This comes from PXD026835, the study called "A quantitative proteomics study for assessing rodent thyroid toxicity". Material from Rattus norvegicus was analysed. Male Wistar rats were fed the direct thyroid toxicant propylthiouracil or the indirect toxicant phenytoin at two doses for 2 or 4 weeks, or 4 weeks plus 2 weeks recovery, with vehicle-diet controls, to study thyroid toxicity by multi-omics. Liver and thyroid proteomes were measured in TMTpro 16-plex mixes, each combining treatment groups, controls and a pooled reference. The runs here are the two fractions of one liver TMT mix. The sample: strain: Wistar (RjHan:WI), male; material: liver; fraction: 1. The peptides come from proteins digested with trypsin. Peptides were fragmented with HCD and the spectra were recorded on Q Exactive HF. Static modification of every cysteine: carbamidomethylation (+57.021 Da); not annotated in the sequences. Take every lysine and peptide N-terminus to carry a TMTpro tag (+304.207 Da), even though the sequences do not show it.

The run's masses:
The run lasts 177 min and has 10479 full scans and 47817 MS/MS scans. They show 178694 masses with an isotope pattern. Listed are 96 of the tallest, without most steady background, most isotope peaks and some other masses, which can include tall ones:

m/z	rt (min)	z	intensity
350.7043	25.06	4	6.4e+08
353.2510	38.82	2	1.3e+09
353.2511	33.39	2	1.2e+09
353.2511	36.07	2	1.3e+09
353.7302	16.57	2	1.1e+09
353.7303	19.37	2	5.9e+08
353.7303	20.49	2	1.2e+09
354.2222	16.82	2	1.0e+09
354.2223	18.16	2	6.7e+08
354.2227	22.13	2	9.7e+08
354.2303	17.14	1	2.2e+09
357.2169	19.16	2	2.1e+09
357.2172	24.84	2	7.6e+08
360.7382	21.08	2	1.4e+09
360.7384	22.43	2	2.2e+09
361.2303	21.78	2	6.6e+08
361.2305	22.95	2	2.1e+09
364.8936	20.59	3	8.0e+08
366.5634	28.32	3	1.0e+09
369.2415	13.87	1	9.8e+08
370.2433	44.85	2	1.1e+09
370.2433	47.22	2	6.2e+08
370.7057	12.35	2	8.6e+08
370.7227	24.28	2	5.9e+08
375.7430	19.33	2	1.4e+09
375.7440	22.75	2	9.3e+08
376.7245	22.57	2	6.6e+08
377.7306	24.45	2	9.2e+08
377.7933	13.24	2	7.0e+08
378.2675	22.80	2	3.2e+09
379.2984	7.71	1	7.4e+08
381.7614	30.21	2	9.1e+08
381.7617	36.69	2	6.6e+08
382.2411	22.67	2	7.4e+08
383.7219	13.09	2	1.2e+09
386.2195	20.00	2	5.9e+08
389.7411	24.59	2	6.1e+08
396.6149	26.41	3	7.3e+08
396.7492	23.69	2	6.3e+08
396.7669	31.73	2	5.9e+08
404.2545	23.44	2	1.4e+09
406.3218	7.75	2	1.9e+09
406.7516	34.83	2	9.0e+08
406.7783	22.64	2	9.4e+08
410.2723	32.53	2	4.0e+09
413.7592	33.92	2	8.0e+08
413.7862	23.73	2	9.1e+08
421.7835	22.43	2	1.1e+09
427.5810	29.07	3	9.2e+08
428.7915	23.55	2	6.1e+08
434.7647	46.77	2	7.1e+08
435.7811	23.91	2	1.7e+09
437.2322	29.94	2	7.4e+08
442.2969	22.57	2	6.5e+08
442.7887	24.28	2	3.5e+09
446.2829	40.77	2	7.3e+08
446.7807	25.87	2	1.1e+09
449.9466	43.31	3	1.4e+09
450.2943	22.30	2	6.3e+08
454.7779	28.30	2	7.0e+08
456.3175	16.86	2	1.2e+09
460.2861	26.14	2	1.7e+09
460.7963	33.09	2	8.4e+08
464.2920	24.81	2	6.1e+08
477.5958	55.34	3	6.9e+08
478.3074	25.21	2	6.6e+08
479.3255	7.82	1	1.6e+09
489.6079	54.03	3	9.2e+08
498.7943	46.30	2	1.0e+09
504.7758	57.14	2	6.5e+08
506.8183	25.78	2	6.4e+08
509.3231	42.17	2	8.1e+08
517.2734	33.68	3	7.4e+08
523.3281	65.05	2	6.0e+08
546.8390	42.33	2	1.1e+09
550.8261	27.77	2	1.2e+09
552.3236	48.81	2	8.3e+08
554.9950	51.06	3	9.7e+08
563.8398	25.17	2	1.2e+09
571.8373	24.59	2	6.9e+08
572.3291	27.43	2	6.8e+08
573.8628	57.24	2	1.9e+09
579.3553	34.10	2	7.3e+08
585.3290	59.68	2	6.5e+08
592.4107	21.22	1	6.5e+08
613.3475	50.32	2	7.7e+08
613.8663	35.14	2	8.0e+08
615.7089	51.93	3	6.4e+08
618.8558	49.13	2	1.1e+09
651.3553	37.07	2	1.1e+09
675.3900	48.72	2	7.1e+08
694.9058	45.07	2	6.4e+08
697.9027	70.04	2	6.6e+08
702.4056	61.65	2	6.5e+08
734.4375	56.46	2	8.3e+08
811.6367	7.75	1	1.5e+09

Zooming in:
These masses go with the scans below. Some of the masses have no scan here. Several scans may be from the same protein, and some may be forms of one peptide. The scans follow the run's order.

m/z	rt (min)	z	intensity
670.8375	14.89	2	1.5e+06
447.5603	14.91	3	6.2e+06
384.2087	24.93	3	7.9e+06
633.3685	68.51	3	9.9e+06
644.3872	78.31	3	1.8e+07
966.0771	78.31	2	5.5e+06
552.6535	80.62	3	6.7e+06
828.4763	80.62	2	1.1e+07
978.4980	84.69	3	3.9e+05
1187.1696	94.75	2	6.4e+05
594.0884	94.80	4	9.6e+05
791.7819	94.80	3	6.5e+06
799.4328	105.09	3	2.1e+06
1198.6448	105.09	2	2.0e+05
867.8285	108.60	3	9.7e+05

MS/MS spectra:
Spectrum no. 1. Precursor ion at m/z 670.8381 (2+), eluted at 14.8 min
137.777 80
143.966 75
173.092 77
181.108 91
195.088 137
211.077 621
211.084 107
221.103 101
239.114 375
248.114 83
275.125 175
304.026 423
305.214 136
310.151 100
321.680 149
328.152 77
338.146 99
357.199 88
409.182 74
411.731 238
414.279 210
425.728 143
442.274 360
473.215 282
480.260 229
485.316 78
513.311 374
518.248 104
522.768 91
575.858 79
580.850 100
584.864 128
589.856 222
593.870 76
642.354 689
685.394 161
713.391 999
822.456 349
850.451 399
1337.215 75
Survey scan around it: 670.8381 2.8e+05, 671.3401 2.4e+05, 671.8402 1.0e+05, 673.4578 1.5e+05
Annotation: b1 = 442.274, b2 = 513.311, b3 = 642.354, b4 = 713.391, b4^2+ = 357.199, b5 = 850.451, b5^2+ = 425.728, y4-H2O = 473.215, a1 = 414.279, a2 = 485.316, a4 = 685.394, a5 = 822.456, internal-TA = 173.092, internal-HT-H2O = 221.103, internal-HT = 239.114, internal-HH = 275.125, internal-HTA = 310.151, internal-EAH = 338.146, internal-AEAH = 409.182, whole tag = 305.214
Putative IDs:
1) HAEAHHTAY (confidence 90%)
Protein: Alpha-1-inhibitor 3 (A1i3, P14046) (or a close relative)

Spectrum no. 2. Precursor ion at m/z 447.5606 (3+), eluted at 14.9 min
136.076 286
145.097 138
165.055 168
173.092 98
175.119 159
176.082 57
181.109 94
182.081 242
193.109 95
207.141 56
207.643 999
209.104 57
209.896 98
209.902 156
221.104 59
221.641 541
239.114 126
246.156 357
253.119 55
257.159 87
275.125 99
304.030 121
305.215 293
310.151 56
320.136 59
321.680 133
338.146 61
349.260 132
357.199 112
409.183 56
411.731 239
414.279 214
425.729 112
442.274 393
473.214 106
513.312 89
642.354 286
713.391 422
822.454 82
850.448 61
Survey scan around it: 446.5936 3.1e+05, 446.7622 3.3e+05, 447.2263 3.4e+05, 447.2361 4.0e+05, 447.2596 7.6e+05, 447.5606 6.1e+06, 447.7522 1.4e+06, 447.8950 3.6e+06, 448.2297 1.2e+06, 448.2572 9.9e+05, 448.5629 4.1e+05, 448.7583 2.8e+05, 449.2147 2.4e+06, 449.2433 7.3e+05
The same neutral mass as scan 1, at another charge and at about the same time. Shared peaks include scan 1's b1, b2, b3, b4, b4^2+, b5 and b5^2+.
Annotation: y1 = 182.081, y2 = 253.119, b1 = 442.274, b1^2+ = 221.641, b2 = 513.312, b2^2+ = 257.159, b3 = 642.354, b3^2+ = 321.680, b4 = 713.391, b4^2+ = 357.199, b5 = 850.448, b5^2+ = 425.729, y4-H2O = 473.214, a1 = 414.279, a5 = 822.454, internal-TA-CO = 145.097, internal-TA = 173.092, internal-AH-CO = 181.109, internal-AH = 209.104, internal-HT-H2O = 221.104, internal-HT = 239.114, internal-HH = 275.125, internal-HTA = 310.151, internal-EAH-H2O = 320.136, internal-EAH = 338.146, internal-AEAH = 409.183, Imm-Y = 136.076, whole tag = 305.215
Putative IDs:
1) HAEAHHTAY (confidence 99%)
Protein: Alpha-1-inhibitor 3 (A1i3, P14046) (or a close relative)

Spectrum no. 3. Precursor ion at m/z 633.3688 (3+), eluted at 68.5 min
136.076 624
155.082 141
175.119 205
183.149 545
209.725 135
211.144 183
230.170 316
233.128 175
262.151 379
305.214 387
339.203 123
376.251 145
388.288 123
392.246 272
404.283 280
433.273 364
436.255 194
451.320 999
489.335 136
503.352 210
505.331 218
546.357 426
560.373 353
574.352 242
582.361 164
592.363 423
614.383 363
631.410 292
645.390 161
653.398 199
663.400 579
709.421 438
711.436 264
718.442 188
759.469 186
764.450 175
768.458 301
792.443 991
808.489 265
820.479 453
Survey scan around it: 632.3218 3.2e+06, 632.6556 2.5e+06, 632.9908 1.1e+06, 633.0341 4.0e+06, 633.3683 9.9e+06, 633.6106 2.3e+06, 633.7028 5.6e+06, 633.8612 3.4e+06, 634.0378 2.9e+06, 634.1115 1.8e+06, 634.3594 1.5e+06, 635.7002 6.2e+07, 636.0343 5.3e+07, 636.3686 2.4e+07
Annotation: y1 = 451.320, y2 = 614.383, y3 = 711.436, y4 = 768.458, b1 = 392.246, b2 = 505.331, b3 = 592.363, b4 = 663.400, b5 = 792.443, b3-H2O = 574.352, b4-H2O = 645.390, a5 = 764.450, internal-GP = 155.082, internal-PI-CO = 183.149, internal-PI = 211.144, internal-PIQ = 339.203, Imm-Y = 136.076, whole tag = 305.214
Putative IDs:
1) SLSAEPIQGPYK (confidence 99%)
Protein: Alpha-1-inhibitor 3 (A1i3, P14046) (or a close relative)

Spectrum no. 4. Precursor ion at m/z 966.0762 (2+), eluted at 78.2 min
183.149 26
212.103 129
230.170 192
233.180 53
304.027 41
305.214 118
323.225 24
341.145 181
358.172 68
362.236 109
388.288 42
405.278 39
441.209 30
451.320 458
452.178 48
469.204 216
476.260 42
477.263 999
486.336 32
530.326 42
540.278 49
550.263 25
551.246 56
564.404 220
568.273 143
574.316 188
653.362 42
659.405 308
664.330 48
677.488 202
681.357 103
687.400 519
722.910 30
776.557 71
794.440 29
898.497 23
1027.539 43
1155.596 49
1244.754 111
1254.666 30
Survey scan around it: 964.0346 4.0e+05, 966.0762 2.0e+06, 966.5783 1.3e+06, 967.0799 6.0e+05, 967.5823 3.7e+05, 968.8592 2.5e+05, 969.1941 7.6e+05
Annotation: y1 = 451.320, y2 = 564.404, y3 = 677.488, y4 = 776.557, y8 = 1244.754, b1 = 362.236, b2 = 477.263, b3 = 574.316, b4 = 687.400, b6 = 898.497, b7 = 1027.539, b8 = 1155.596, b9 = 1254.666, a4 = 659.405, internal-PN = 212.103, internal-PNE = 341.145, internal-PNEQ = 469.204, internal-PNEQV = 568.273, internal-PNEQVL = 681.357, whole tag = 305.214
Putative IDs:
1) GDPIPNEQVLIK (confidence 99%)
Protein: Alpha-1-inhibitor 3 (A1i3, P14046)

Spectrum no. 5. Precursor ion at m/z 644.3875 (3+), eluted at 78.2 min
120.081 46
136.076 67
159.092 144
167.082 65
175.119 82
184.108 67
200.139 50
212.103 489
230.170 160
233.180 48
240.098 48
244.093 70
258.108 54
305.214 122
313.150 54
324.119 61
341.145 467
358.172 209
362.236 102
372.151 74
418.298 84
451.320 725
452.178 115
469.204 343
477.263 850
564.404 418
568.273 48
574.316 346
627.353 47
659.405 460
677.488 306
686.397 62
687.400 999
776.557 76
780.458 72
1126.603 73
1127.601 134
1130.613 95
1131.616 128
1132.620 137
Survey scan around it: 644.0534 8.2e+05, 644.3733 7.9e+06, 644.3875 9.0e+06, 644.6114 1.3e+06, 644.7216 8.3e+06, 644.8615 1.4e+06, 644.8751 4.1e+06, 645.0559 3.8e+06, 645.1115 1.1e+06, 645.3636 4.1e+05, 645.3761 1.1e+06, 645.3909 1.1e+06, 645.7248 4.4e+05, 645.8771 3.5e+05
The same neutral mass as scan 4, in a different charge state and at about the same time. Shared peaks include that scan's b1, b2, b3, b4, y1, y2, y3 and y4.
Annotation: y1 = 451.320, y2 = 564.404, y3 = 677.488, y4 = 776.557, b1 = 362.236, b2 = 477.263, b3 = 574.316, b4 = 687.400, a4 = 659.405, internal-PN-CO = 184.108, internal-PN = 212.103, internal-EQ-H2O = 240.098, internal-NE = 244.093, internal-EQ = 258.108, internal-PNE = 341.145, internal-NEQ = 372.151, internal-PNEQ = 469.204, internal-PNEQV = 568.273, whole tag = 305.214
Putative IDs:
1) GDPIPNEQVLIK (confidence 99%)
Protein: Alpha-1-inhibitor 3 (A1i3, P14046)

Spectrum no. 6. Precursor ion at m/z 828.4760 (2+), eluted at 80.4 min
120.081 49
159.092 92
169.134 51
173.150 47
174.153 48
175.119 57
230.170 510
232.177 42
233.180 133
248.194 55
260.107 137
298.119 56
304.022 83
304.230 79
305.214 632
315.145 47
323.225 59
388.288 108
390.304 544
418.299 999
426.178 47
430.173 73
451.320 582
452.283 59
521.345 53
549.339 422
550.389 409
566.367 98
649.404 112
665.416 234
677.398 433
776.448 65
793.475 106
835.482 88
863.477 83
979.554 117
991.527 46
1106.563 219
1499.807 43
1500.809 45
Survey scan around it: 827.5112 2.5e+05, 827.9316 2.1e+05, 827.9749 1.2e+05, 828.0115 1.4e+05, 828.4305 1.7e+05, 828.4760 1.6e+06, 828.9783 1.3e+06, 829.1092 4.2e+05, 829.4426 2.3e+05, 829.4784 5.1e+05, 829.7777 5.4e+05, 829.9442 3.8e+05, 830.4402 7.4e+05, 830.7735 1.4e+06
Annotation: y1 = 451.320, y2 = 550.389, y3 = 665.416, y4 = 793.475, y5 = 979.554, b1 = 418.299, b2 = 549.339, b3 = 677.398, b4 = 863.477, b5 = 991.527, b6 = 1106.563, y4-NH3 = 776.448, a1 = 390.304, a2 = 521.345, a3 = 649.404, a4 = 835.482, internal-MQ = 260.107, internal-QW = 315.145, internal-WQD = 430.173, Imm-W = 159.092, whole tag = 305.214
Putative IDs:
1) IMQWQDVK (confidence 99%)
Protein: Alpha-1-inhibitor 3 (A1i3, P14046) (or a close relative)

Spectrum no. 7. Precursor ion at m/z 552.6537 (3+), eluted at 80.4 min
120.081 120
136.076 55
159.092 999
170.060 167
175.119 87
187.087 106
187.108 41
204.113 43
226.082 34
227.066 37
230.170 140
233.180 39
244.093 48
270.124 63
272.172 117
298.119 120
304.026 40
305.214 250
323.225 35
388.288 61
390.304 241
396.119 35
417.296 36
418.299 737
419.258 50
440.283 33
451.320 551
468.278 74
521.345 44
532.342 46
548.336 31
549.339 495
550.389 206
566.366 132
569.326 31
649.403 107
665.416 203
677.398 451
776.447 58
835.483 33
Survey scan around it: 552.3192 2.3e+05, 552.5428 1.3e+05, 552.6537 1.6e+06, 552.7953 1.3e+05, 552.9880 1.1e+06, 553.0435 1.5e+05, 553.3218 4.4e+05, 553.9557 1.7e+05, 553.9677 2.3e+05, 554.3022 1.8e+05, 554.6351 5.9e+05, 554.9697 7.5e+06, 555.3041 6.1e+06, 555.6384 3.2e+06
Same neutral mass as scan 6, in a different charge state and at about the same time. Recurring here: that scan's b1, b2, b3, y1, y2 and y3.
Annotation: y1 = 451.320, y2 = 550.389, y3 = 665.416, b1 = 418.299, b2 = 549.339, b3 = 677.398, y4-NH3 = 776.447, a1 = 390.304, a2 = 521.345, a3 = 649.403, internal-QD = 244.093, Imm-W = 159.092, whole tag = 305.214
Putative IDs:
1) IMQWQDVK (confidence 99%)
Protein: Alpha-1-inhibitor 3 (A1i3, P14046) (or a close relative)

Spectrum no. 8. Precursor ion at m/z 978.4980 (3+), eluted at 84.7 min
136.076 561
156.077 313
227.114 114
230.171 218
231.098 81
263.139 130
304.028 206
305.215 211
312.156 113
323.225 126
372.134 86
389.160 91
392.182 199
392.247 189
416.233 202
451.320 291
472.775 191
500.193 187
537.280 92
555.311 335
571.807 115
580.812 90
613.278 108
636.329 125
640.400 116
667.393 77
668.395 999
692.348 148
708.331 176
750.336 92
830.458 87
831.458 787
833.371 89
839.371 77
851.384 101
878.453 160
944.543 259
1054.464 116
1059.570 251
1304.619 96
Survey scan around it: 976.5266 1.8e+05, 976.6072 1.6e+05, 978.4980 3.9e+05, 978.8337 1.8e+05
Annotation: y1 = 156.077, y2 = 227.114, y6 = 692.348, y11 = 1304.619, b1 = 392.247, b2 = 555.311, b3 = 668.395, b4 = 831.458, b5 = 944.543, b6 = 1059.570, y5-H2O = 537.280, a3 = 640.400, internal-TE = 231.098, internal-PCN = 372.134, internal-YLD = 392.182, internal-PCNQ = 500.193, internal-PCNQI = 613.278, internal-PCNQIH = 750.336, Imm-Y = 136.076, whole tag = 305.215
Putative IDs:
1) SYIYLDTEAGVLPCNQIHTVQAH (confidence 90%)
Protein: Alpha-1-inhibitor 3 (A1i3, P14046) (or a close relative)

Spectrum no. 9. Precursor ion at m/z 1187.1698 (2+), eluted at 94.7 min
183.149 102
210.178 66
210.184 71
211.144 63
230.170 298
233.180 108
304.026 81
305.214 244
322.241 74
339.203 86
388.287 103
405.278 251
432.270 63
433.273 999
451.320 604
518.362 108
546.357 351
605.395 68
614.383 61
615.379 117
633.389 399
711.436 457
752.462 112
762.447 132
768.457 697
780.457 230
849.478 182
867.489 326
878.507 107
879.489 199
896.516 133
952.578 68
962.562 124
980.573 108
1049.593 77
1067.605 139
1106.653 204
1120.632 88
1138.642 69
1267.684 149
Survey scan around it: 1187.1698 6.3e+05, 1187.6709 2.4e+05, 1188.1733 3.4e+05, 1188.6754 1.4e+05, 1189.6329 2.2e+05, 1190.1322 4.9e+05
Against scan 3, this peptide measures about 475.24 Da heavier. The peaks in common include that scan's y1, y2, y3 and y4. Shifted by that mass: that scan's b1 to 867.489 (b5 here), b2 to 980.573 (b6 here), b3 to 1067.605 (b7 here), b4 to 1138.642 (b8 here), b5 to 1267.684 (b9 here).
Annotation: y1 = 451.320, y2 = 614.383, y3 = 711.436, y4 = 768.457, y5 = 896.516, y7 = 1106.653, b1 = 433.273, b2 = 546.357, b3 = 633.389, b4 = 780.457, b5 = 867.489, b6 = 980.573, b7 = 1067.605, b8 = 1138.642, b9 = 1267.684, y5-NH3 = 879.489, b3-H2O = 615.379, b4-H2O = 762.447, b5-H2O = 849.478, b6-H2O = 962.562, b7-H2O = 1049.593, b8-H2O = 1120.632, a1 = 405.278, a2 = 518.362, a3 = 605.395, a4 = 752.462, a6 = 952.578, internal-PI-CO = 183.149, internal-PI = 211.144, internal-PIQ = 339.203, whole tag = 305.214
Putative IDs:
1) QLSFSLSAEPIQGPYK (confidence 99%)
Protein: Alpha-1-inhibitor 3 (A1i3, P14046) (or a close relative)

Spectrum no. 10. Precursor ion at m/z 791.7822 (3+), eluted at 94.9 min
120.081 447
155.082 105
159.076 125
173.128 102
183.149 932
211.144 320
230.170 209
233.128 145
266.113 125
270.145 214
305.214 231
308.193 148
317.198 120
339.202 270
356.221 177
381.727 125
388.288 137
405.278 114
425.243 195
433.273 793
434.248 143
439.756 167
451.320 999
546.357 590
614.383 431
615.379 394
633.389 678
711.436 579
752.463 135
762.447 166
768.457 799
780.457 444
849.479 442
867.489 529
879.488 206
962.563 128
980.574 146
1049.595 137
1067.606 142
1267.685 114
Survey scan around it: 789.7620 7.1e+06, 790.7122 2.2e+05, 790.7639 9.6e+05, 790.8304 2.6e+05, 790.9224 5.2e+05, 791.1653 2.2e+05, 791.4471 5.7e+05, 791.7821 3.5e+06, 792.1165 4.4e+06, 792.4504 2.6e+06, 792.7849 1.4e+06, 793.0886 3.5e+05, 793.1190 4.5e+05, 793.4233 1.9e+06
Same neutral mass as scan 9, in a different charge state and at about the same time. Shared peaks include that scan's b5, b6, b7, b9, y1, y2, y3 and y4.
Annotation: y1 = 451.320, y2 = 614.383, y3 = 711.436, y3^2+ = 356.221, y4 = 768.457, b1 = 433.273, b2 = 546.357, b3 = 633.389, b4 = 780.457, b5 = 867.489, b6 = 980.574, b7 = 1067.606, b9 = 1267.685, y5-NH3 = 879.488, b3-H2O = 615.379, b4-H2O = 762.447, b5-H2O = 849.479, b6-H2O = 962.563, b7-H2O = 1049.595, a1 = 405.278, a4 = 752.463, internal-GP = 155.082, internal-SA = 159.076, internal-PI-CO = 183.149, internal-PI = 211.144, internal-PIQ = 339.202, Imm-F = 120.081, whole tag = 305.214
Putative IDs:
1) QLSFSLSAEPIQGPYK (confidence 99%)
Protein: Alpha-1-inhibitor 3 (A1i3, P14046) (or a close relative)

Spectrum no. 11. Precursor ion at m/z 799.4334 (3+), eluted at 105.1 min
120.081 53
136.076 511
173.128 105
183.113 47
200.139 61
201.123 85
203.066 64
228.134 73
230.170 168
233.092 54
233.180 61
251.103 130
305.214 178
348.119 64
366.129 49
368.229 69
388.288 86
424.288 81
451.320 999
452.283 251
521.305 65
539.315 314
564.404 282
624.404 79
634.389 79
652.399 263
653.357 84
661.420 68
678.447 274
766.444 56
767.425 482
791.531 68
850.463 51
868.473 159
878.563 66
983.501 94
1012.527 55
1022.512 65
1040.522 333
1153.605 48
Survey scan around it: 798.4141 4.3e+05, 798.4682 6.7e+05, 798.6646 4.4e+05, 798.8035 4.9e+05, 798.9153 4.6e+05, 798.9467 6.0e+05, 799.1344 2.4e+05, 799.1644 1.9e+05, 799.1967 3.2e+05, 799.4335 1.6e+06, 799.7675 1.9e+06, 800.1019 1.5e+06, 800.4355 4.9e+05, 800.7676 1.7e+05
Annotation: y1 = 451.320, y2 = 564.404, y3 = 678.447, y4 = 791.531, y5 = 878.563, b1 = 452.283, b2 = 539.315, b3 = 652.399, b4 = 767.425, b5 = 868.473, b6 = 983.501, b7 = 1040.522, b8 = 1153.605, y3-NH3 = 661.420, b2-H2O = 521.305, b3-H2O = 634.389, b5-H2O = 850.463, b7-H2O = 1022.512, a1 = 424.288, a3 = 624.404, a7 = 1012.527, internal-SI-CO = 173.128, internal-SI-H2O = 183.113, internal-LN-CO = 200.139, internal-SI = 201.123, internal-SD = 203.066, internal-LN = 228.134, internal-YS-H2O = 233.092, internal-YS = 251.103, internal-SDY-H2O = 348.119, internal-SDY = 366.129, Imm-F = 120.081, Imm-Y = 136.076, whole tag = 305.214
Putative IDs:
1) FSIDTN(deam)GISDYSLNIK (confidence 99%)
Protein: Alpha-1-inhibitor 3 (A1i3, P14046)

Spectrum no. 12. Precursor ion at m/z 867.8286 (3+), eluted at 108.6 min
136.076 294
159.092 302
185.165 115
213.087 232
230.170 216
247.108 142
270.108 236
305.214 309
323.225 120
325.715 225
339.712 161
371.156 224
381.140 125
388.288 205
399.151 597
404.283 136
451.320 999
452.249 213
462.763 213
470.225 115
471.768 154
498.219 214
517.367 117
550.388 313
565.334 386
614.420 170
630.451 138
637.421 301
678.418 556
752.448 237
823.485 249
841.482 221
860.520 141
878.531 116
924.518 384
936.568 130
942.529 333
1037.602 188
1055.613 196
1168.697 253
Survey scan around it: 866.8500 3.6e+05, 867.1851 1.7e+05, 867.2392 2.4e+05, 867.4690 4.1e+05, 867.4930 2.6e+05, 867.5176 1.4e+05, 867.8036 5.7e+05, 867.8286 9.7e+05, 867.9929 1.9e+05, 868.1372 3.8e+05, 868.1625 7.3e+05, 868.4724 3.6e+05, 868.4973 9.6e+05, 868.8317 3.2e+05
Annotation: y1 = 451.320, y2 = 550.388, y3 = 637.421, y4 = 752.448, y5 = 823.485, y6 = 936.568, b1 = 452.249, b2 = 565.334, b3 = 678.418, b4 = 841.482, b5 = 942.529, b6 = 1055.613, b7 = 1168.697, b3-CH4SO = 614.420, b5-CH4SO = 878.531, b5-H2O = 924.518, b6-H2O = 1037.602, internal-PD = 213.087, internal-PDG = 270.108, internal-PDGE = 399.151, internal-PDGEV = 498.219, Imm-Y = 136.076, whole tag = 305.214
Putative IDs:
1) M(ox)LIYTILPDGEVIADSVK (confidence 99%)
Protein: Alpha-1-inhibitor 3 (A1i3, P14046) (or a close relative)

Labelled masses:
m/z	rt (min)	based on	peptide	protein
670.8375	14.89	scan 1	HAEAHHTAY	A1i3 (or a close relative)
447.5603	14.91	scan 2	HAEAHHTAY	A1i3 (or a close relative)
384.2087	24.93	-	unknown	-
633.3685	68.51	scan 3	SLSAEPIQGPYK	A1i3 (or a close relative)
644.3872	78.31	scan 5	GDPIPNEQVLIK	A1i3
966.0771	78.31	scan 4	GDPIPNEQVLIK	A1i3
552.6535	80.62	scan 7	IMQWQDVK	A1i3 (or a close relative)
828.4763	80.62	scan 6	IMQWQDVK	A1i3 (or a close relative)
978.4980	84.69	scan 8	SYIYLDTEAGVLPCNQIHTVQAH	A1i3 (or a close relative)
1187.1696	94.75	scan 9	QLSFSLSAEPIQGPYK	A1i3 (or a close relative)
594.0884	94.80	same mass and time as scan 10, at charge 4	QLSFSLSAEPIQGPYK	A1i3 (or a close relative)
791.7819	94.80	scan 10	QLSFSLSAEPIQGPYK	A1i3 (or a close relative)
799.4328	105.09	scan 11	FSIDTN(deam)GISDYSLNIK	A1i3
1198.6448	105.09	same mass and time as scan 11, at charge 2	FSIDTN(deam)GISDYSLNIK	A1i3
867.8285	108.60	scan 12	M(ox)LIYTILPDGEVIADSVK	A1i3 (or a close relative)

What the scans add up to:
- Scans 1, 2, 3, 4, 5, 6, 7, 8, 9, 10, 11 and 12: 8 peptides of Alpha-1-inhibitor 3 (A1i3, P14046). These scans cover residues 175-182, 189-204, 374-385, 405-420, 439-447, 455-477 and 540-557 of its 1477 residues. 6 of the peptides could also come from a close relative.